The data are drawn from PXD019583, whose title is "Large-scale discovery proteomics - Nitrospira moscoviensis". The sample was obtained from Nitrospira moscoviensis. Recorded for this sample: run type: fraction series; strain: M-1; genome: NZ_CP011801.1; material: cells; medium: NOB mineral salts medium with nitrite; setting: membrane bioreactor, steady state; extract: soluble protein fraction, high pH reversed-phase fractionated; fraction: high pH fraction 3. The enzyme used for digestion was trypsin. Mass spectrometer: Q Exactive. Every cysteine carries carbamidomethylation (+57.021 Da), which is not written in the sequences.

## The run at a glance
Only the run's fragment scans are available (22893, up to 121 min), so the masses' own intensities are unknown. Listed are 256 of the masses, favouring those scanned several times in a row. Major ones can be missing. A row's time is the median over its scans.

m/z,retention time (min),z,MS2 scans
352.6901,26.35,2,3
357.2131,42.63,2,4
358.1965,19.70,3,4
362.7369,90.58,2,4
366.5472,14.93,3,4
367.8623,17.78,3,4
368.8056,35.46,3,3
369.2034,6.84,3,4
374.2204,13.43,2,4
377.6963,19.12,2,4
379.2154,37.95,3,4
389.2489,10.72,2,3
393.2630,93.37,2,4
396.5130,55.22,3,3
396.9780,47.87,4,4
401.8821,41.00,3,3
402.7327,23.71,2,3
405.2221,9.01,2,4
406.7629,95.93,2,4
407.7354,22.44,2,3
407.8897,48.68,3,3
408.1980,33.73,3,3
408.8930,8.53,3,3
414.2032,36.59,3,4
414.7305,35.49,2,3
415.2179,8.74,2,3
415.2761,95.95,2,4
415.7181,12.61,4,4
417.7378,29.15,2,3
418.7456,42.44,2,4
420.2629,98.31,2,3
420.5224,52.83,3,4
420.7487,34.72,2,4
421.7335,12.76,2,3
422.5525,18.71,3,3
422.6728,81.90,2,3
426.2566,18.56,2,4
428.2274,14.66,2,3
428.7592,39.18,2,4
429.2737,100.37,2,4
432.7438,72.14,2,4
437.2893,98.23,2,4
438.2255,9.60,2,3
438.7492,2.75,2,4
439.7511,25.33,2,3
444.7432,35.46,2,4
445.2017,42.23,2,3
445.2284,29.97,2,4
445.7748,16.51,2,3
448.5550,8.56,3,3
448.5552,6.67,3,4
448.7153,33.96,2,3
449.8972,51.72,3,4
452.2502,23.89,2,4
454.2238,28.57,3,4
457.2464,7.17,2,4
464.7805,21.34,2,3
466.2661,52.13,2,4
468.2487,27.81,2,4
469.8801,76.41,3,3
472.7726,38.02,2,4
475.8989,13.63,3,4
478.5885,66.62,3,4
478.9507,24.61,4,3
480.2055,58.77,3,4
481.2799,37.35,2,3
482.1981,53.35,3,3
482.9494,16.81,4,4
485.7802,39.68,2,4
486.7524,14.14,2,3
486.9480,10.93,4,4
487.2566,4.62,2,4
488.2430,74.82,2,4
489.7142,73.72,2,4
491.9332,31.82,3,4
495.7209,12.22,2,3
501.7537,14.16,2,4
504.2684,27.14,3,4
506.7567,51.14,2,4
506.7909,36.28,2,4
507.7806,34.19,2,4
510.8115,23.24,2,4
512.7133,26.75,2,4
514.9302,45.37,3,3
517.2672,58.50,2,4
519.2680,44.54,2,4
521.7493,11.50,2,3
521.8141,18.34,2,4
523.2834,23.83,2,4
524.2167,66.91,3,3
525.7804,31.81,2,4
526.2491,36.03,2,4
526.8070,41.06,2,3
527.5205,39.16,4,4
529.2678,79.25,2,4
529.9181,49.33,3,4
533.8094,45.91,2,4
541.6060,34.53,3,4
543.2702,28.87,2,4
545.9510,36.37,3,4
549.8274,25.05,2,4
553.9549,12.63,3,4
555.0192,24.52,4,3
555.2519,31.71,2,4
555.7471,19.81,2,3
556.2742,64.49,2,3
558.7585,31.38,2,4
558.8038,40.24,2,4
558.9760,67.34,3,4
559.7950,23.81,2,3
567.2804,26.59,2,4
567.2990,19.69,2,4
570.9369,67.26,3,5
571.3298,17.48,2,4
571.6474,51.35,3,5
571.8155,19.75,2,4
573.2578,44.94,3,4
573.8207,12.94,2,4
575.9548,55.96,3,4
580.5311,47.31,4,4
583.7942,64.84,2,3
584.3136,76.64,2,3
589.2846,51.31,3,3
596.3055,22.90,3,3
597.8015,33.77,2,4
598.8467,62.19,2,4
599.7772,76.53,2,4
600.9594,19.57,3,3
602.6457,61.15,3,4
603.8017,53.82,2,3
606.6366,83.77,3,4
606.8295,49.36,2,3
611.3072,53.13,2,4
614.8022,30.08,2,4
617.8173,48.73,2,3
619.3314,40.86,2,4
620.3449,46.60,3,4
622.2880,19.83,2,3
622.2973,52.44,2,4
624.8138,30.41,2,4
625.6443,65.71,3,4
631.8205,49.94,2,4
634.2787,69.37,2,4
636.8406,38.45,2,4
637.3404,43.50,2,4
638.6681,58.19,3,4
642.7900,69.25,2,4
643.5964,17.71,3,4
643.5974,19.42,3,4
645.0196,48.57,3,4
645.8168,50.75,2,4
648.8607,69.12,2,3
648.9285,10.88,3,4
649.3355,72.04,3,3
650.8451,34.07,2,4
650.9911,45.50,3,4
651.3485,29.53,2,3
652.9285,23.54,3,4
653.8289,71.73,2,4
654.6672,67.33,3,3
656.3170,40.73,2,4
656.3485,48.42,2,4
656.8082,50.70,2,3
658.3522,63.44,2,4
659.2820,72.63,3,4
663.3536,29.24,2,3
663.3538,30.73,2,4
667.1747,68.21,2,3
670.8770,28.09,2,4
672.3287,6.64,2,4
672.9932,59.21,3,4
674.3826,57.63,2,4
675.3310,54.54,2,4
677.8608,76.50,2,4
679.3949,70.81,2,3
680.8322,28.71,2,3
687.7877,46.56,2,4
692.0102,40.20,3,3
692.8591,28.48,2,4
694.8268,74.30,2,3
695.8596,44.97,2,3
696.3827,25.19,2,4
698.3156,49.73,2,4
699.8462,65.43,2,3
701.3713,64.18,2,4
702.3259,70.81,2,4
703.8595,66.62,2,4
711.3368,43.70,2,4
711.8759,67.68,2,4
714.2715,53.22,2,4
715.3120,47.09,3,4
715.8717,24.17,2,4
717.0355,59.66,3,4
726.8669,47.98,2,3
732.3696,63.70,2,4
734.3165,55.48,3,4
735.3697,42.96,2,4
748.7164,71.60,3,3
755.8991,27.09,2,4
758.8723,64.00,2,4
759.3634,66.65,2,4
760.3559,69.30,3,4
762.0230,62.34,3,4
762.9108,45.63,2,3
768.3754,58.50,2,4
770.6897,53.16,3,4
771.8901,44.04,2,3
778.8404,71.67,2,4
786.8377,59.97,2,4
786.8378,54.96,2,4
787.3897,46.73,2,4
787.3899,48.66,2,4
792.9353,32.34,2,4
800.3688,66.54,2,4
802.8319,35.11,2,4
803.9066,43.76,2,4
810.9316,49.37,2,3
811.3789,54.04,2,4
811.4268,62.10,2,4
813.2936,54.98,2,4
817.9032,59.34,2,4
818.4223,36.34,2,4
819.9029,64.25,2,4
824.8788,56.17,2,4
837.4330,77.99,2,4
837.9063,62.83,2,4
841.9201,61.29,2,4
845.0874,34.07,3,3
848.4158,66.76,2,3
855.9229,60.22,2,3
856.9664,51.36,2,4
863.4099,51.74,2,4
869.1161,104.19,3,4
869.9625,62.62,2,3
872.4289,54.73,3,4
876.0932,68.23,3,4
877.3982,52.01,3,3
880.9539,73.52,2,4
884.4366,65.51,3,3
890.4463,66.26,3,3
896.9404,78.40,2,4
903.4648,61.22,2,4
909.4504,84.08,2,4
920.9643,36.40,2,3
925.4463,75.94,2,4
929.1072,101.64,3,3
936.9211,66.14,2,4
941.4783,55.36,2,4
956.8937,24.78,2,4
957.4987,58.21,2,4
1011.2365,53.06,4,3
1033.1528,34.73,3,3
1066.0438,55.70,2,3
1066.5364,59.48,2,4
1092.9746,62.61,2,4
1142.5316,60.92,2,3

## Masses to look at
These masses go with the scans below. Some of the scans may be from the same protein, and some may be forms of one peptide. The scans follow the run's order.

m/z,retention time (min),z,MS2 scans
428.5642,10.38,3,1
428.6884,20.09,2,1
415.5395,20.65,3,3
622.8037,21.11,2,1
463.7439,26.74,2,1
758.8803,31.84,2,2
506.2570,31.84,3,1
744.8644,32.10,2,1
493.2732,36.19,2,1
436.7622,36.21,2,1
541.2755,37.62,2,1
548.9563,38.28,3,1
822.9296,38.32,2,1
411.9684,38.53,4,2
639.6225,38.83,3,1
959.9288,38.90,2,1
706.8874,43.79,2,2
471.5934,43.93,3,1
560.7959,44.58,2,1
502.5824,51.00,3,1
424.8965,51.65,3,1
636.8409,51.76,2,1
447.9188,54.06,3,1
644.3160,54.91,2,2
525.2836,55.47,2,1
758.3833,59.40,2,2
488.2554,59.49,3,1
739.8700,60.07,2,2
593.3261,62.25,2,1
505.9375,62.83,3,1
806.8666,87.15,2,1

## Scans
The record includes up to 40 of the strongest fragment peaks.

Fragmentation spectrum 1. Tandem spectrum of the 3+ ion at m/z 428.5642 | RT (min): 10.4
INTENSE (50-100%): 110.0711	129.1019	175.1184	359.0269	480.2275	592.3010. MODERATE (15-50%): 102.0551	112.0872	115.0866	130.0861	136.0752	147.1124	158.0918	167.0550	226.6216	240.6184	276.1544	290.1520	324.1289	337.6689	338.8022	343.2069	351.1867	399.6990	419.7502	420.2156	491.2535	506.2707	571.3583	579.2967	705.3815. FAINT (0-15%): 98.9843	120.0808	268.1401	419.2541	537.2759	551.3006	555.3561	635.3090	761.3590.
Peptide call: RGHEVITASTGR
Certainty: near certain
Ion assignments: 102.0551 is E immonium | 110.0711 is H immonium | 112.0872 is R-NH3 immonium | 158.0918 is y1-NH3 | 175.1184 is y1 | 240.6184 is b4++ | 290.1520 is b5++ | 351.1867 is b3 | 420.2156 is y4 | 480.2275 is b4 | 491.2535 is y5 | 551.3006 is a5 | 579.2967 is b5 | 592.3010 is y6 | 705.3815 is y7
Probably co-isolated: HEGPPKEYPAR (3+, m/z 427.55): 324.1289 is b3 | 343.2069 is y3 | 506.2707 is y4 | 635.3090 is y5

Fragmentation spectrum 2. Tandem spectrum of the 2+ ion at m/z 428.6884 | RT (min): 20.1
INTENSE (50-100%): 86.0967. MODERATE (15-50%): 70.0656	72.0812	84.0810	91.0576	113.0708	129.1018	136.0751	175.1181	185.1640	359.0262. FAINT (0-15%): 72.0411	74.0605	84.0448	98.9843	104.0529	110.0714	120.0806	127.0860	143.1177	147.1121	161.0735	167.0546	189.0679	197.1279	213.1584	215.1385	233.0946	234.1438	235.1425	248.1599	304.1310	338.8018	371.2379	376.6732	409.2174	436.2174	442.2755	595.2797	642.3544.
Peptide call: GMTMAMSK
Certainty: very likely
Ion assignments: 74.0605 is T immonium | 84.0810 is K-NH3 immonium | 104.0529 is M immonium | 129.1018 is y1-H2O | 147.1121 is y1 | 161.0735 is a2 | 189.0679 is b2 | 234.1438 is y2 | 436.2174 is y4

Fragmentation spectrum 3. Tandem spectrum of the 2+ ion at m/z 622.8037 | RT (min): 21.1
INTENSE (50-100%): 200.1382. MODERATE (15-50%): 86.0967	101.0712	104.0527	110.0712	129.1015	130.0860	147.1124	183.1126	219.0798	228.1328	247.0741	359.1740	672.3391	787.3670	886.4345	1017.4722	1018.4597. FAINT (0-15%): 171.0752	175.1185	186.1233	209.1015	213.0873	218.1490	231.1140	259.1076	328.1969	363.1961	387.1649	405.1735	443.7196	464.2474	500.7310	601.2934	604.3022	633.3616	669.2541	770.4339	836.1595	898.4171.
Peptide call: NLMVDAHTTSR
Certainty: near certain
Ion assignments: 86.0967 is L/I immonium | 104.0527 is M immonium | 110.0712 is H immonium | 175.1185 is y1 | 200.1382 is a2 | 209.1015 is internal AH | 228.1328 is b2 | 231.1140 is internal MV | 359.1740 is b3 | 363.1961 is y3 | 443.7196 is y8++ | 464.2474 is y4 | 500.7310 is y9-NH3++ | 672.3391 is y6 | 787.3670 is y7 | 886.4345 is y8 | 1017.4722 is y9

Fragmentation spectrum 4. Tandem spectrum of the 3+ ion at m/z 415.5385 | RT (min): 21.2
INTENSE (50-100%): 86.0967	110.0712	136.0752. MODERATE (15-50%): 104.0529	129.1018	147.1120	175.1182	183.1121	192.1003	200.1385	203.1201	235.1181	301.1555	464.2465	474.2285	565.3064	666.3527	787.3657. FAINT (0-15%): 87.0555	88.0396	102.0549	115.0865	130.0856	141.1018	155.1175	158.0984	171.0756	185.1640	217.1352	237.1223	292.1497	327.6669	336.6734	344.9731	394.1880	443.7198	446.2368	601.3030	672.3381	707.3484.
Same neutral mass as scan 3, in a different charge state and at about the same time. Shared peaks include scan 3's y1, y4, y6, y7 and y8++.
Peptide call: NLMVDAHTTSR
Certainty: near certain
Ion assignments: 86.0967 is L/I immonium | 87.0555 is a1 | 88.0396 is D immonium | 104.0529 is M immonium | 110.0712 is H immonium | 175.1182 is y1 | 200.1385 is a2 | 292.1497 is y5-H2O++ | 301.1555 is y5++ | 327.6669 is y6-H2O++ | 336.6734 is y6++ | 394.1880 is y7++ | 443.7198 is y8++ | 446.2368 is y4-H2O | 464.2465 is y4 | 601.3030 is y5 | 672.3381 is y6 | 787.3657 is y7

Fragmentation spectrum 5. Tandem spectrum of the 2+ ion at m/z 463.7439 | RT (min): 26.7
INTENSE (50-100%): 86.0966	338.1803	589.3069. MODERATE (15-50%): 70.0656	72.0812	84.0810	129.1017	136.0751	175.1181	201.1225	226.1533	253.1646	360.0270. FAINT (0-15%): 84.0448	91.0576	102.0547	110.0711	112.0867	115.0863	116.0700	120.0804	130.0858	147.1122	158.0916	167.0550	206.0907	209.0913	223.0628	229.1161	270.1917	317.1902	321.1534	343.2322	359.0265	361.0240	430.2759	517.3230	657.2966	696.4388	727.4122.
Peptide call: LRGFDYR
Certainty: very likely
Ion assignments: 86.0966 is L/I immonium | 112.0867 is R-NH3 immonium | 120.0804 is F immonium | 136.0751 is Y immonium | 158.0916 is y1-NH3 | 175.1181 is y1 | 253.1646 is b2-NH3 | 270.1917 is b2 | 321.1534 is y2-NH3 | 338.1803 is y2 | 589.3069 is b5 | 657.2966 is y5

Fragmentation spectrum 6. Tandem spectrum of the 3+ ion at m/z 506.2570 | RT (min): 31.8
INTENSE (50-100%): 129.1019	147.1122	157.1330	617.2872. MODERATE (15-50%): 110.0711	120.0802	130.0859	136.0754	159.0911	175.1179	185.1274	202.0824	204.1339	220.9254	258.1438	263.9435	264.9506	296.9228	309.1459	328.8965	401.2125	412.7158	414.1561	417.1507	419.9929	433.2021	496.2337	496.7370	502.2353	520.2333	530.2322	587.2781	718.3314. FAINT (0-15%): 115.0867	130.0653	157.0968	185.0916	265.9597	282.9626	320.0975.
Peptide call: AISNSGLGVTPSNDGK
Certainty: very likely
Ion assignments: 129.1019 is y1-H2O | 130.0859 is y1-NH3 | 147.1122 is y1 | 157.1330 is a2 | 185.1274 is b2 | 204.1339 is y2 | 258.1438 is internal SGL | 309.1459 is y6++ | 433.2021 is y4 | 520.2333 is y5 | 617.2872 is y6 | 718.3314 is y7

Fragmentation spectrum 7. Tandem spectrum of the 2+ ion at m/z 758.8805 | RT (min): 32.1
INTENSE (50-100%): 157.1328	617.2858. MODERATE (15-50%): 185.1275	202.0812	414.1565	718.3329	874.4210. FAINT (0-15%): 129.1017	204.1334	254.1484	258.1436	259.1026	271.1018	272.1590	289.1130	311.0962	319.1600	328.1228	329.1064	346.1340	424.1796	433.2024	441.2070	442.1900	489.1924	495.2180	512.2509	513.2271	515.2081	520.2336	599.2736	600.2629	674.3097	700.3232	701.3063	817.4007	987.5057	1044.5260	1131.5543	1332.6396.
The same neutral mass as scan 6, in a different charge state and at about the same time. The peaks in common include scan 6's b2, y2, y4, y5, y6 and y7.
Peptide call: AISNSGLGVTPSNDGK
Certainty: near certain
Ion assignments: 129.1017 is y1-H2O | 157.1328 is a2 | 185.1275 is b2 | 202.0812 is internal SN | 204.1334 is y2 | 254.1484 is b3-H2O | 258.1436 is internal SGL | 259.1026 is internal NSG | 271.1018 is internal SNS-H2O | 272.1590 is b3 | 289.1130 is internal SNS | 319.1600 is y3 | 346.1340 is internal SNSG | 414.1565 is internal PSND | 433.2024 is y4 | 513.2271 is b6-NH3 | 520.2336 is y5 | 599.2736 is y6-H2O | 600.2629 is y6-NH3 | 617.2858 is y6 | 700.3232 is y7-H2O | 701.3063 is y7-NH3 | 718.3329 is y7 | 817.4007 is y8 | 874.4210 is y9 | 987.5057 is y10 | 1044.5260 is y11 | 1131.5543 is y12 | 1332.6396 is y14

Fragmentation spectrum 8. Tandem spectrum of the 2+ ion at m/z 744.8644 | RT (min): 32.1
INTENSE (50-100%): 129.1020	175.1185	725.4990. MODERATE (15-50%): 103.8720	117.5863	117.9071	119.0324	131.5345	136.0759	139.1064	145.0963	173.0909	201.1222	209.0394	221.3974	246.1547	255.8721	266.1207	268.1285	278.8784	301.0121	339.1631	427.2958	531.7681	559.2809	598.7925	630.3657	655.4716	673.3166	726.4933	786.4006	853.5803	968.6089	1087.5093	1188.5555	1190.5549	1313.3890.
Peptide call: TAQTDSVLNSPEAR
Certainty: very likely
Ion assignments: 145.0963 is a2 | 173.0909 is b2 | 175.1185 is y1 | 246.1547 is y2 | 559.2809 is y5 | 673.3166 is y6 | 786.4006 is y7

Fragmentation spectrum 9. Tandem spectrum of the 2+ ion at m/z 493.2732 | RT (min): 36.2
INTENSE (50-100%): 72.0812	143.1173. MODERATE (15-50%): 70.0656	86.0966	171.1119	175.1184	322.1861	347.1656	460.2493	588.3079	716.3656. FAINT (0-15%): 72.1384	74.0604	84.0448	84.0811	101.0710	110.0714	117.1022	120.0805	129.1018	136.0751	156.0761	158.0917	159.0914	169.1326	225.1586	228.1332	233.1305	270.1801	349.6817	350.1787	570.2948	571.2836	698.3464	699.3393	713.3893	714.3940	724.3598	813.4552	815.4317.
Peptide call: GLVQQLGDR
Certainty: near certain
Ion assignments: 72.0812 is V immonium | 84.0448 is Q-NH3 immonium | 86.0966 is L/I immonium | 101.0710 is Q immonium | 143.1173 is a2 | 158.0917 is y1-NH3 | 171.1119 is b2 | 175.1184 is y1 | 228.1332 is internal VQ | 270.1801 is b3 | 347.1656 is y3 | 349.6817 is y6-H2O++ | 460.2493 is y4 | 570.2948 is y5-H2O | 571.2836 is y5-NH3 | 588.3079 is y5 | 699.3393 is y6-NH3 | 716.3656 is y6 | 815.4317 is y7

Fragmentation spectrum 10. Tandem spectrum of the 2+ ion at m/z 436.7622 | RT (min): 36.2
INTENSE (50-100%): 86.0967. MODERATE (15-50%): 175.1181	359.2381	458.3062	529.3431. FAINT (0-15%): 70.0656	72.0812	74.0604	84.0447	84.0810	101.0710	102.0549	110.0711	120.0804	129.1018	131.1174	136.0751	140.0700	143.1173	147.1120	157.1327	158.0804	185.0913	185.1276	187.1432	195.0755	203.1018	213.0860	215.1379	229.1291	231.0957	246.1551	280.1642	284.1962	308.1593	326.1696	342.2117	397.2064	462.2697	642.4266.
Peptide call: ETLAVLAR
Certainty: near certain
Ion assignments: 72.0812 is V immonium | 74.0604 is T immonium | 84.0447 is E-H2O immonium | 86.0967 is L/I immonium | 102.0549 is a1 | 157.1327 is internal LA-CO | 175.1181 is y1 | 185.1276 is internal LA | 187.1432 is internal TL-CO | 203.1018 is a2 | 213.0860 is b2-H2O | 215.1379 is internal TL | 229.1291 is y2-NH3 | 231.0957 is b2 | 246.1551 is y2 | 284.1962 is internal LAV | 326.1696 is b3-H2O | 342.2117 is y3-NH3 | 359.2381 is y3 | 397.2064 is b4-H2O | 458.3062 is y4 | 529.3431 is y5 | 642.4266 is y6

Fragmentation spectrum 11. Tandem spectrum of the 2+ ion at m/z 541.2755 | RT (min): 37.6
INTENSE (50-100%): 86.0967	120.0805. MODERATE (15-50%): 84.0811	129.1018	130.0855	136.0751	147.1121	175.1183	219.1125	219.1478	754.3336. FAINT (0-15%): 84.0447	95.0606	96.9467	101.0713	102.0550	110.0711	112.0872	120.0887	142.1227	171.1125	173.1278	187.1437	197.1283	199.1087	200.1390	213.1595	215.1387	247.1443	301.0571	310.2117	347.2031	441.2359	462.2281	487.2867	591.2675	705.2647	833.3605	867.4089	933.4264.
Peptide call: LTIYEDATR
Certainty: near certain
Ion assignments: 84.0447 is E-H2O immonium | 86.0967 is L/I immonium | 102.0550 is E immonium | 112.0872 is R-NH3 immonium | 136.0751 is Y immonium | 175.1183 is y1 | 187.1437 is a2 | 197.1283 is b2-H2O | 215.1387 is b2 | 310.2117 is b3-H2O | 347.2031 is y3 | 462.2281 is y4 | 591.2675 is y5 | 754.3336 is y6 | 867.4089 is y7

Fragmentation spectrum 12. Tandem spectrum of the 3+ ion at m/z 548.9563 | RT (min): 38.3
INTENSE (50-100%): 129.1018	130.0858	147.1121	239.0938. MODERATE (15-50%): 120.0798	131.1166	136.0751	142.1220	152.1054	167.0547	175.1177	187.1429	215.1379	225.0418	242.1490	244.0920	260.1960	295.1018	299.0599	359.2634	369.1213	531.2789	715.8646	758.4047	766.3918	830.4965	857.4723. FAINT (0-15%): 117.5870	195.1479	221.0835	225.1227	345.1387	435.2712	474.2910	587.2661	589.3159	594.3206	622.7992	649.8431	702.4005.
Peptide call: LTDQYGHKIDDVIK
Certainty: near certain
Ion assignments: 129.1018 is y1-H2O | 130.0858 is y1-NH3 | 136.0751 is Y immonium | 147.1121 is y1 | 187.1429 is a2 | 215.1379 is b2 | 260.1960 is y2 | 345.1387 is internal TDQ | 359.2634 is y3 | 474.2910 is y4 | 589.3159 is y5 | 594.3206 is y10++ | 649.8431 is y11-NH3++ | 702.4005 is y6 | 715.8646 is y12++ | 766.3918 is y13++ | 830.4965 is y7

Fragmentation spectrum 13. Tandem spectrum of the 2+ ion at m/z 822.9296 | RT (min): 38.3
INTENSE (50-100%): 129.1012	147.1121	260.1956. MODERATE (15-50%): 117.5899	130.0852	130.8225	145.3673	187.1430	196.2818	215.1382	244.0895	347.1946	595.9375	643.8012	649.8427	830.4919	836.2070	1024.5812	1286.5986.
Same neutral mass as scan 12, in a different charge state and at about the same time. Recurring here: that scan's b2, y1, y2 and y7.
Peptide call: LTDQYGHKIDDVIK
Certainty: very likely
Ion assignments: 129.1012 is y1-H2O | 130.0852 is y1-NH3 | 147.1121 is y1 | 187.1430 is a2 | 215.1382 is b2 | 244.0895 is internal DQ | 260.1956 is y2 | 643.8012 is b11++ | 649.8427 is y11-NH3++ | 830.4919 is y7 | 1024.5812 is y9 | 1286.5986 is b11

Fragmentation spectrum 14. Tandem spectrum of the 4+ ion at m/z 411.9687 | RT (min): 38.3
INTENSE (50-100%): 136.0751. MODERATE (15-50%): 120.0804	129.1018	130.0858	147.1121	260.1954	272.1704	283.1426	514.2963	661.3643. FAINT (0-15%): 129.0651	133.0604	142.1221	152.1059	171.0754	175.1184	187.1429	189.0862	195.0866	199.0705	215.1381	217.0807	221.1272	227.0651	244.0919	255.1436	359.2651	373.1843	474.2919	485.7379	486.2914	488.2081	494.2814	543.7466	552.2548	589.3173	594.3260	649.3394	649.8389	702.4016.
Same neutral mass as scan 13, in a different charge state and at about the same time. Shared peaks include that scan's b2, y1 and y2.
Peptide call: LTDQYGHKIDDVIK
Certainty: near certain
Ion assignments: 129.1018 is y1-H2O | 130.0858 is y1-NH3 | 136.0751 is Y immonium | 147.1121 is y1 | 187.1429 is a2 | 215.1381 is b2 | 260.1954 is y2 | 359.2651 is y3 | 474.2919 is y4 | 589.3173 is y5 | 594.3260 is y10++ | 649.3394 is y11-H2O++ | 649.8389 is y11-NH3++ | 702.4016 is y6

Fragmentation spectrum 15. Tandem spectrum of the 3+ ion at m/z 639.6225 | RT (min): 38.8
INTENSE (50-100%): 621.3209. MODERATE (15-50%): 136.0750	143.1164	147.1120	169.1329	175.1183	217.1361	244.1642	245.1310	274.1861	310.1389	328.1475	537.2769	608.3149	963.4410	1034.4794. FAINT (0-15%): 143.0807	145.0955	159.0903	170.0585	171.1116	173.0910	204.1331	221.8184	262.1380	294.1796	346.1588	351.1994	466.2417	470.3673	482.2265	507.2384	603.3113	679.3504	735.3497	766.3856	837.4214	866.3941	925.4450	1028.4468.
Peptide call: AVMCASTGNTSASAAAYGAR
Certainty: very likely
Ion assignments: 136.0750 is Y immonium | 143.1164 is a2 | 171.1116 is b2 | 175.1183 is y1 | 466.2417 is y4 | 537.2769 is y5 | 608.3149 is y6 | 679.3504 is y7 | 766.3856 is y8 | 837.4214 is y9

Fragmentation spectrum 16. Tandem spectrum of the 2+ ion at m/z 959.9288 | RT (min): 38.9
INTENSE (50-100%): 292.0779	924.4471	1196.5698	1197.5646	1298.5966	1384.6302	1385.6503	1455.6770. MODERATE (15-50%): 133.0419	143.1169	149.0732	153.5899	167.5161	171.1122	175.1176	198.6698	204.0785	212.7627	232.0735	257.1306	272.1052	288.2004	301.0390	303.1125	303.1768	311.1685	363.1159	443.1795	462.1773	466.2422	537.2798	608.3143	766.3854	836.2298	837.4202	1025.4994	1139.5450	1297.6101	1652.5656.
Peptide call: AVMCASTGNTSASAAAYGAR picked at isotope +2
Certainty: near certain
Ion assignments: 133.0419 is C(cam) immonium | 143.1169 is a2 | 171.1122 is b2 | 175.1176 is y1 | 204.0785 is internal CA-CO | 232.0735 is internal CA | 292.0779 is internal MC | 303.1768 is y3 | 363.1159 is internal MCA | 462.1773 is b4 | 466.2422 is y4 | 537.2798 is y5 | 608.3143 is y6 | 766.3854 is y8 | 837.4202 is y9 | 924.4471 is y10 | 1025.4994 is y11 | 1139.5450 is y12 | 1196.5698 is y13 | 1197.5646 is y13 iso1 | 1297.6101 is y14 | 1384.6302 is y15 | 1455.6770 is y16

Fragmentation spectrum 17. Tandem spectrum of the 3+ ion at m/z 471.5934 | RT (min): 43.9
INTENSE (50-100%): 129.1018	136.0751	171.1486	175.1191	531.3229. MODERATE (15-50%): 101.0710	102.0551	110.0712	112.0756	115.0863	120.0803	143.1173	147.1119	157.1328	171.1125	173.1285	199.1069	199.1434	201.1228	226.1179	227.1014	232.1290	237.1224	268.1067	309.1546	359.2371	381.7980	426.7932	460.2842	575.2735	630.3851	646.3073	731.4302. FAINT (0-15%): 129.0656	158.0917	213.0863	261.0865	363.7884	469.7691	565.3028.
Peptide call: VVEEPQTVATAIR
Certainty: near certain
Ion assignments: 101.0710 is Q immonium | 102.0551 is E immonium | 158.0917 is y1-NH3 | 171.1486 is a2 | 175.1191 is y1 | 199.1434 is b2 | 359.2371 is y3 | 460.2842 is y4 | 469.7691 is y9-H2O++ | 531.3229 is y5 | 630.3851 is y6 | 731.4302 is y7

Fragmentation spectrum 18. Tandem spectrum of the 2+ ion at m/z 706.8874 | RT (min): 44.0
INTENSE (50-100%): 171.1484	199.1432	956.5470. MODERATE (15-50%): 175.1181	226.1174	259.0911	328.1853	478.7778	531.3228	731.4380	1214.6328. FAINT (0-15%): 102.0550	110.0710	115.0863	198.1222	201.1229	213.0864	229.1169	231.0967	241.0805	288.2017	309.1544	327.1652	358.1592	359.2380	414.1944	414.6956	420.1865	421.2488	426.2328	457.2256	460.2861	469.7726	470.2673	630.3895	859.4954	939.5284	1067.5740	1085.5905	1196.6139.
The same neutral mass as scan 17, in a different charge state and at about the same time. Shared peaks include scan 17's b2, y1, y3, y4, y5, y6 and y7.
Peptide call: VVEEPQTVATAIR
Certainty: near certain
Ion assignments: 102.0550 is E immonium | 171.1484 is a2 | 175.1181 is y1 | 198.1222 is internal PQ-CO | 199.1432 is b2 | 201.1229 is internal TV | 226.1174 is internal PQ | 229.1169 is internal VE | 231.0967 is internal EE-CO | 241.0805 is internal EE-H2O | 259.0911 is internal EE | 288.2017 is y2 | 309.1544 is internal PQT-H2O | 327.1652 is internal PQT | 328.1853 is b3 | 358.1592 is internal VEE | 359.2380 is y3 | 421.2488 is y8-H2O++ | 426.2328 is internal PQTV | 457.2256 is b4 | 460.2861 is y4 | 469.7726 is y9-H2O++ | 470.2673 is y9-NH3++ | 478.7778 is y9++ | 531.3228 is y5 | 630.3895 is y6 | 731.4380 is y7 | 859.4954 is y8 | 939.5284 is y9-NH3 | 956.5470 is y9 | 1067.5740 is y10-H2O | 1085.5905 is y10 | 1196.6139 is y11-H2O | 1214.6328 is y11

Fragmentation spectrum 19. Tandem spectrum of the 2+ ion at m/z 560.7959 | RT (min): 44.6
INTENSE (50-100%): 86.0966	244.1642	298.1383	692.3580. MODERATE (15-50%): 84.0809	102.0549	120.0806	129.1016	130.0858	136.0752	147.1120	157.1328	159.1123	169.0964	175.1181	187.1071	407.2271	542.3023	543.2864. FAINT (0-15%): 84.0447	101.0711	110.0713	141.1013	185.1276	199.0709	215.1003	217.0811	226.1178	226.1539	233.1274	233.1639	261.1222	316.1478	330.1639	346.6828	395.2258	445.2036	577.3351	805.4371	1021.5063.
Peptide call: VSELPAEFTK
Certainty: near certain
Ion assignments: 84.0447 is E-H2O immonium | 84.0809 is K-NH3 immonium | 86.0966 is L/I immonium | 102.0549 is E immonium | 120.0806 is F immonium | 129.1016 is y1-H2O | 130.0858 is y1-NH3 | 147.1120 is y1 | 159.1123 is a2 | 169.0964 is b2-H2O | 187.1071 is b2 | 199.0709 is internal SE-H2O | 217.0811 is internal SE | 298.1383 is b3-H2O | 316.1478 is b3 | 330.1639 is internal SEL | 346.6828 is y6++ | 395.2258 is y3 | 445.2036 is internal PAEF | 692.3580 is y6 | 805.4371 is y7 | 1021.5063 is y9

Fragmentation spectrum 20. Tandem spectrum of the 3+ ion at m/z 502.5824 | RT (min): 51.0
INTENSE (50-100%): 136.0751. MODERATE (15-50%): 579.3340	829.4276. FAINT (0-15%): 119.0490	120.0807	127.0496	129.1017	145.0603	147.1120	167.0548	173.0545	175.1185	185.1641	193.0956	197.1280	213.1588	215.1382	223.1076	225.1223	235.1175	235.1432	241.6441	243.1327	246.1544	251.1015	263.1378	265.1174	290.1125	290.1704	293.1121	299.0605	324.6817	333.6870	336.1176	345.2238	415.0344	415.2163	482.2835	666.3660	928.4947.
Peptide call: DGYELVYSPHVAR
Certainty: near certain
Ion assignments: 136.0751 is Y immonium | 145.0603 is a2 | 173.0545 is b2 | 175.1185 is y1 | 185.1641 is internal LV-CO | 213.1588 is internal LV | 215.1382 is internal EL-CO | 223.1076 is internal YS-CO | 225.1223 is internal EL-H2O | 235.1175 is internal PH | 235.1432 is internal VY-CO | 241.6441 is y4++ | 243.1327 is internal EL | 246.1544 is y2 | 251.1015 is internal YS | 263.1378 is internal VY | 265.1174 is internal YE-CO | 290.1704 is y5++ | 293.1121 is internal YE | 324.6817 is y6-H2O++ | 333.6870 is y6++ | 336.1176 is b3 | 345.2238 is y3 | 415.2163 is y7++ | 482.2835 is y4 | 579.3340 is y5 | 666.3660 is y6 | 829.4276 is y7 | 928.4947 is y8

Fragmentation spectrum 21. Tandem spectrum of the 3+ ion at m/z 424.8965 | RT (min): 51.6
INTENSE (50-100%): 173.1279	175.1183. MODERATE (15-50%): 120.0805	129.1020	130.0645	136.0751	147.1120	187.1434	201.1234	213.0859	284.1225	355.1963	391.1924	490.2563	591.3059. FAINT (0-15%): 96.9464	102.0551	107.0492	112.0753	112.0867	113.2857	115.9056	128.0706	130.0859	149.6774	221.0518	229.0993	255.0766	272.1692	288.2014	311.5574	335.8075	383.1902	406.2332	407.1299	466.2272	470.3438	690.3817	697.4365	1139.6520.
Peptide call: SLPDAVVTVTDR
Certainty: near certain
Ion assignments: 112.0867 is R-NH3 immonium | 173.1279 is a2 | 175.1183 is y1 | 201.1234 is b2 | 284.1225 is internal PDA | 383.1902 is internal PDAV | 391.1924 is y3 | 466.2272 is b5-H2O | 490.2563 is y4 | 591.3059 is y5 | 690.3817 is y6

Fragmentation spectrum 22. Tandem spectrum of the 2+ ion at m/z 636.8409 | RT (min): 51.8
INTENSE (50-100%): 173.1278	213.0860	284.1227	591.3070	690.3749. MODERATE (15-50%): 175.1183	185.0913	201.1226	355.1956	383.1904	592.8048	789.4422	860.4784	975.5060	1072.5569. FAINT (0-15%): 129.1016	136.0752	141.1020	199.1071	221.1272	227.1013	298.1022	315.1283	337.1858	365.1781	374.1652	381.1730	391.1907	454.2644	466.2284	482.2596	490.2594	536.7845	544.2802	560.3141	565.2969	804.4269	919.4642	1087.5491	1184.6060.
Same neutral mass as scan 21, at another charge and at about the same time. The peaks in common include that scan's b2, y1, y3, y4, y5 and y6.
Peptide call: SLPDAVVTVTDR
Certainty: near certain
Ion assignments: 173.1278 is a2 | 175.1183 is y1 | 185.0913 is internal PD-CO | 201.1226 is b2 | 213.0860 is internal PD | 284.1227 is internal PDA | 374.1652 is y3-NH3 | 383.1904 is internal PDAV | 391.1907 is y3 | 466.2284 is b5-H2O | 482.2596 is internal PDAVV | 490.2594 is y4 | 536.7845 is y10++ | 565.2969 is b6-H2O | 591.3070 is y5 | 690.3749 is y6 | 789.4422 is y7 | 860.4784 is y8 | 975.5060 is y9 | 1072.5569 is y10

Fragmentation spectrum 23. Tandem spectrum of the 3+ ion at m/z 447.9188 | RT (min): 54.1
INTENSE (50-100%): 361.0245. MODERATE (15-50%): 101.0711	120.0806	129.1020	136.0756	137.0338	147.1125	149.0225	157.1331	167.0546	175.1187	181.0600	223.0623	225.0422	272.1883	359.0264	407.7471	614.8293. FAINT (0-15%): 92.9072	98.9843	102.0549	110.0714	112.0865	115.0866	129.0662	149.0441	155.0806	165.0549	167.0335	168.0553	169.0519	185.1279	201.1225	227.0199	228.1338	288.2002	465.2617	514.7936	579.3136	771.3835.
Peptide call: LAEVDVGDVLRR
Certainty: near certain
Ion assignments: 102.0549 is E immonium | 112.0865 is R-NH3 immonium | 157.1331 is a2 | 175.1187 is y1 | 185.1279 is b2 | 272.1883 is y4++ | 407.7471 is y7++ | 465.2617 is y8++ | 514.7936 is y9++ | 579.3136 is y10++ | 614.8293 is y11++

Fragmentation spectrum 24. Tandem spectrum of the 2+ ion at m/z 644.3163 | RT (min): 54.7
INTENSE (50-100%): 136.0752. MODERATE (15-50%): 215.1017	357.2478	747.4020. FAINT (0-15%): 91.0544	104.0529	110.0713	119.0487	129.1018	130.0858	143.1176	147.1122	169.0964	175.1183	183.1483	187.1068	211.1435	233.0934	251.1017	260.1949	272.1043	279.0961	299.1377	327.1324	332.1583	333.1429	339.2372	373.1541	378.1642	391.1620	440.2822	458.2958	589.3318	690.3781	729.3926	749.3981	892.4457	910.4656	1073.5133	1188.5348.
Peptide call: VDYYGTMTPLK
Certainty: near certain
Ion assignments: 104.0529 is M immonium | 129.1018 is y1-H2O | 130.0858 is y1-NH3 | 136.0752 is Y immonium | 147.1122 is y1 | 183.1483 is internal PL-CO | 187.1068 is a2 | 211.1435 is internal PL | 215.1017 is b2 | 233.0934 is internal TM | 251.1017 is internal DY-CO | 260.1949 is y2 | 279.0961 is internal DY | 299.1377 is internal YY-CO | 327.1324 is internal YY | 339.2372 is y3-H2O | 357.2478 is y3 | 378.1642 is b3 | 391.1620 is internal GTMT | 440.2822 is y4-H2O | 458.2958 is y4 | 589.3318 is y5 | 690.3781 is y6 | 729.3926 is y7-H2O | 747.4020 is y7 | 910.4656 is y8

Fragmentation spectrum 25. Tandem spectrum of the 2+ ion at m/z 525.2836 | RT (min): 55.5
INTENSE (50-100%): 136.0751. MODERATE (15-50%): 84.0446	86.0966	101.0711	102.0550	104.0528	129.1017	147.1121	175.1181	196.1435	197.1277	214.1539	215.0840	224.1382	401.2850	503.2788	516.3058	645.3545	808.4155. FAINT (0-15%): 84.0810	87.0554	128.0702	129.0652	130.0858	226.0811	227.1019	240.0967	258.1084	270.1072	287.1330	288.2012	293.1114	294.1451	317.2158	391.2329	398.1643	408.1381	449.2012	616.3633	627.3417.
Peptide call: QLYEDLIR
Certainty: near certain
Ion assignments: 84.0446 is E-H2O immonium | 86.0966 is L/I immonium | 101.0711 is a1 | 102.0550 is E immonium | 136.0751 is Y immonium | 175.1181 is y1 | 214.1539 is a2 | 224.1382 is b2-H2O | 288.2012 is y2 | 293.1114 is internal YE | 401.2850 is y3 | 408.1381 is internal YED | 516.3058 is y4 | 627.3417 is y5-H2O | 645.3545 is y5 | 808.4155 is y6

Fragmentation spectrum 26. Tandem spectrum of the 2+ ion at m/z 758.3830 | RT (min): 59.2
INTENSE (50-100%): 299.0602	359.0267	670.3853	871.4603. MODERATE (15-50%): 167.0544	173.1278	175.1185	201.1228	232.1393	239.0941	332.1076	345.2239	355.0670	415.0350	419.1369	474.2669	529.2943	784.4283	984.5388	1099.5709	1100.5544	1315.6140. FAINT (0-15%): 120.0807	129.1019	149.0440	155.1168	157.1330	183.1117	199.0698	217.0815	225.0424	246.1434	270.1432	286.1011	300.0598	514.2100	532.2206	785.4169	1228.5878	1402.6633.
Peptide call: LSSEDLSNPVELGR
Certainty: near certain
Ion assignments: 173.1278 is a2 | 175.1185 is y1 | 183.1117 is b2-H2O | 199.0698 is internal SE-H2O | 201.1228 is b2 | 217.0815 is internal SE | 232.1393 is y2 | 270.1432 is b3-H2O | 332.1076 is internal SED | 345.2239 is y3 | 419.1369 is internal SSED | 474.2669 is y4 | 514.2100 is b5-H2O | 532.2206 is b5 | 670.3853 is y6 | 784.4283 is y7 | 871.4603 is y8 | 984.5388 is y9 | 1099.5709 is y10 | 1402.6633 is y13

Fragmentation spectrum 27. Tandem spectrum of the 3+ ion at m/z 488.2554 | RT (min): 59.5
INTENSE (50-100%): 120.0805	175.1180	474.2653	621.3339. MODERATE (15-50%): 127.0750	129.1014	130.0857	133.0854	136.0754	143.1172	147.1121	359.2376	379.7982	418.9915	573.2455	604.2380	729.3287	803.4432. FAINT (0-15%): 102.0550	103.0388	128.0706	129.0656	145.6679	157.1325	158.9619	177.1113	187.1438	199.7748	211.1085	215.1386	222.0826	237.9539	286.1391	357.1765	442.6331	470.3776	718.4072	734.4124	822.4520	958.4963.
Peptide call: KEEGEVGLFDALR
Certainty: near certain
Ion assignments: 102.0550 is E immonium | 120.0805 is F immonium | 175.1180 is y1 | 286.1391 is internal GEV | 359.2376 is y3 | 474.2653 is y4 | 573.2455 is b5 | 621.3339 is y5 | 729.3287 is b7 | 734.4124 is y6

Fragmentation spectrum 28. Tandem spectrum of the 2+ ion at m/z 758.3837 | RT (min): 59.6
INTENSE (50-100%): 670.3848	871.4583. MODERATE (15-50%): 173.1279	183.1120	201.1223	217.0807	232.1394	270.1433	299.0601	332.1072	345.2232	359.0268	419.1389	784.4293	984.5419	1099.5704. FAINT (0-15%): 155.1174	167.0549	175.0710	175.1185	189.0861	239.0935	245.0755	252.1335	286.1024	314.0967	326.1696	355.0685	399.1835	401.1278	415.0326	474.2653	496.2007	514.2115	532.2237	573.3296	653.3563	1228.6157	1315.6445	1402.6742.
The same precursor as scan 26 and at about the same time. Shared peaks include that scan's y3, y4, y6, y7, y8, y9, y10 and y13.
Peptide call: LSSEDLSNPVELGR
Certainty: near certain
Ion assignments: 173.1279 is a2 | 175.0710 is internal SS | 175.1185 is y1 | 183.1120 is b2-H2O | 189.0861 is internal SE-CO | 201.1223 is b2 | 217.0807 is internal SE | 232.1394 is y2 | 245.0755 is internal ED | 270.1433 is b3-H2O | 314.0967 is internal SED-H2O | 326.1696 is internal PVE | 332.1072 is internal SED | 345.2232 is y3 | 399.1835 is b4-H2O | 419.1389 is internal SSED | 474.2653 is y4 | 514.2115 is b5-H2O | 532.2237 is b5 | 573.3296 is y5 | 653.3563 is y6-NH3 | 670.3848 is y6 | 784.4293 is y7 | 871.4583 is y8 | 984.5419 is y9 | 1099.5704 is y10 | 1228.6157 is y11 | 1315.6445 is y12 | 1402.6742 is y13

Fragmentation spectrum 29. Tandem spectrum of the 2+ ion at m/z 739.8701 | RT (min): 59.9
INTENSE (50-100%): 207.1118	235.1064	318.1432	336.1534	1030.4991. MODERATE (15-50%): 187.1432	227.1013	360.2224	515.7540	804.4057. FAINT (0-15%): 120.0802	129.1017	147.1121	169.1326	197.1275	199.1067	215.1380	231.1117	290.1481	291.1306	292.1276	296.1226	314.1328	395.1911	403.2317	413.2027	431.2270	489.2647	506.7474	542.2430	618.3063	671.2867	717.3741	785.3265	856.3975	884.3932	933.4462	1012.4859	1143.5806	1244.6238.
Peptide call: SFTLPESVEEGGVK
Certainty: near certain
Ion assignments: 120.0802 is F immonium | 129.1017 is y1-H2O | 147.1121 is y1 | 187.1432 is internal TL-CO | 197.1275 is internal TL-H2O | 199.1067 is internal PE-CO | 207.1118 is a2 | 215.1380 is internal TL | 227.1013 is internal PE | 235.1064 is b2 | 296.1226 is internal PES-H2O | 314.1328 is internal PES | 318.1432 is b3-H2O | 336.1534 is b3 | 360.2224 is y4 | 413.2027 is internal PESV | 431.2270 is b4-H2O | 489.2647 is y5 | 506.7474 is y10-H2O++ | 515.7540 is y10++ | 542.2430 is internal PESVE | 618.3063 is y6 | 671.2867 is internal PESVEE | 717.3741 is y7 | 804.4057 is y8 | 933.4462 is y9 | 1012.4859 is y10-H2O | 1030.4991 is y10 | 1143.5806 is y11 | 1244.6238 is y12

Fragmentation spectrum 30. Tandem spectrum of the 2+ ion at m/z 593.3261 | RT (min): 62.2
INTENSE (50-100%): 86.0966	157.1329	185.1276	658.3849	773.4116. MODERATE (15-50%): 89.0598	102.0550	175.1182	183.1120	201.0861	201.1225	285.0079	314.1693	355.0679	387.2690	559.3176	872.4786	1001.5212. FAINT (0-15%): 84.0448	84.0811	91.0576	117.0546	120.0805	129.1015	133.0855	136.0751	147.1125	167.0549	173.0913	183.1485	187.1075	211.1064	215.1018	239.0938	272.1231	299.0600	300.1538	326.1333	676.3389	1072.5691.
Peptide call: LAEVDVGDVLR
Certainty: near certain
Ion assignments: 84.0448 is E-H2O immonium | 86.0966 is L/I immonium | 102.0550 is E immonium | 157.1329 is a2 | 173.0913 is internal AE-CO | 175.1182 is y1 | 185.1276 is b2 | 187.1075 is internal VD-CO | 201.0861 is internal AE | 215.1018 is internal VD | 272.1231 is internal DVG | 300.1538 is internal AEV | 314.1693 is b3 | 387.2690 is y3 | 559.3176 is y5 | 658.3849 is y6 | 773.4116 is y7 | 872.4786 is y8 | 1001.5212 is y9

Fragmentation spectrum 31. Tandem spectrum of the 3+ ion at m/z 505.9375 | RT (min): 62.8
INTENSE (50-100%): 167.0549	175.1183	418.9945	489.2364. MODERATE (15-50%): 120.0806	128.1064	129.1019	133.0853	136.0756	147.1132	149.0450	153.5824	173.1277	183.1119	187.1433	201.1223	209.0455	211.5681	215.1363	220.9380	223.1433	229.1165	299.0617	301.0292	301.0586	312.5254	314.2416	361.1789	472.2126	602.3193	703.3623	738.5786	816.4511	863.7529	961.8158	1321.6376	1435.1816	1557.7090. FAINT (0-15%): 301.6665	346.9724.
Peptide call: VTVEN[+0.9840]GVLTLQGER
Certainty: very likely
Ion assignments: 173.1277 is a2 | 175.1183 is y1 | 183.1119 is b2-H2O | 201.1223 is b2 | 301.6665 is y5++ | 361.1789 is y3 | 472.2126 is y4-NH3 | 489.2364 is y4 | 602.3193 is y5 | 703.3623 is y6 | 816.4511 is y7

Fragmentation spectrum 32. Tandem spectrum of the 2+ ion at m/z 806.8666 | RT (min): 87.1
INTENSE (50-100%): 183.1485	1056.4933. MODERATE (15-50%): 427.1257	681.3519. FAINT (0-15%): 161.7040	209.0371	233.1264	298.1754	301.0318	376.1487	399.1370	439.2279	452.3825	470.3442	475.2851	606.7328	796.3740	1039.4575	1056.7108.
Peptide call: CADPIPYDIEYTR
Certainty: very likely
Ion assignments: 376.1487 is internal PYD | 439.2279 is y3 | 681.3519 is y5 | 796.3740 is y6 | 1039.4575 is y8-NH3 | 1056.4933 is y8

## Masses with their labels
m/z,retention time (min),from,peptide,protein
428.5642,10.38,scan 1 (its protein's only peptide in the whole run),RGHEVITASTGR,Putative transcriptional regulator ycf27 (A0A0K2G794) (rests on one peptide)
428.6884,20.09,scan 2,GMTMAMSK,thrC
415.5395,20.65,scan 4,NLMVDAHTTSR,pfp
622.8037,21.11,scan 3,NLMVDAHTTSR,pfp
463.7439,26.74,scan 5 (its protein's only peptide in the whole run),LRGFDYR,rpsJ (rests on one peptide)
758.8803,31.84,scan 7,AISNSGLGVTPSNDGK,frr
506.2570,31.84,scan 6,AISNSGLGVTPSNDGK,frr
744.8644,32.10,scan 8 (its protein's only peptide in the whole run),TAQTDSVLNSPEAR,purE (rests on one peptide)
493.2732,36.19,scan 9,GLVQQLGDR,pilM
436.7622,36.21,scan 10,ETLAVLAR,Uncharacterized protein (A0A0K2GDC5)
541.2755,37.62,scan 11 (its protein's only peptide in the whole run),LTIYEDATR,Radical SAM core domain-containing protein (A0A0K2GBX0) (rests on one peptide)
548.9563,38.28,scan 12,LTDQYGHKIDDVIK,frr
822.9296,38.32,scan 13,LTDQYGHKIDDVIK,frr
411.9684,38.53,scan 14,LTDQYGHKIDDVIK,frr
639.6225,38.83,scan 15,AVMCASTGNTSASAAAYGAR,thrC
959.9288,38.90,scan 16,AVMCASTGNTSASAAAYGAR picked at isotope +2,thrC
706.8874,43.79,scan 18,VVEEPQTVATAIR,thrC
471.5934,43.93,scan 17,VVEEPQTVATAIR,thrC
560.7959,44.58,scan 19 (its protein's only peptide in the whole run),VSELPAEFTK,Uncharacterized protein (A0A0K2GEQ7) (rests on one peptide)
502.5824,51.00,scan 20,DGYELVYSPHVAR,thrS
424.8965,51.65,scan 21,SLPDAVVTVTDR,BolA-like protein (A0A0K2GHR8)
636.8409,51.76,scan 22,SLPDAVVTVTDR,BolA-like protein (A0A0K2GHR8)
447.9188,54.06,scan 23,LAEVDVGDVLRR,pfp
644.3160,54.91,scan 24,VDYYGTMTPLK,frr
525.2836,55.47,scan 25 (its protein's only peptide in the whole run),QLYEDLIR,Outer membrane lipoprotein BamD-like domain-containing protein (A0A0K2GJT9) (rests on one peptide)
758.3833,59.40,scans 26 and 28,LSSEDLSNPVELGR,pfp
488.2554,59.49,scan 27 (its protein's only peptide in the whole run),KEEGEVGLFDALR,HTH cro/C1-type domain-containing protein (A0A0K2GEZ4) (rests on one peptide)
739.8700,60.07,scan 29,SFTLPESVEEGGVK,"Heat shock protein, Hsp20 family (A0A0K2GC20)"
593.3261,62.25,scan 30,LAEVDVGDVLR,pfp
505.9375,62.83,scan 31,VTVEN[+0.9840]GVLTLQGER,"Heat shock protein, Hsp20 family (A0A0K2GC20)"
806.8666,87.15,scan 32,CADPIPYDIEYTR,pfp

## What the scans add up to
- Scans 2, 15, 16, 17 and 18: 3 peptides of Threonine synthase (thrC, A0A0K2GIS5). These scans cover residues 66-73, 81-100 and 232-244 of its 352 residues.
- Scans 3, 4, 23, 26, 28, 30 and 32: 5 peptides of Pyrophosphate--fructose 6-phosphate 1-phosphotransferase (pfp, A0A0K2GGX4). These scans cover residues 164-174, 269-280, 306-318 and 382-395 of its 416 residues.
- Scans 6, 7, 12, 13, 14 and 24: 3 peptides of Ribosome-recycling factor (frr, A0A0K2GB51). These scans cover residues 44-54, 83-98 and 165-178 of its 187 residues.
- Scans 29 and 31: 2 peptides of Heat shock protein, Hsp20 family (NITMOv2_2089, A0A0K2GC20). These scans cover residues 70-83 and 107-120 of its 148 residues.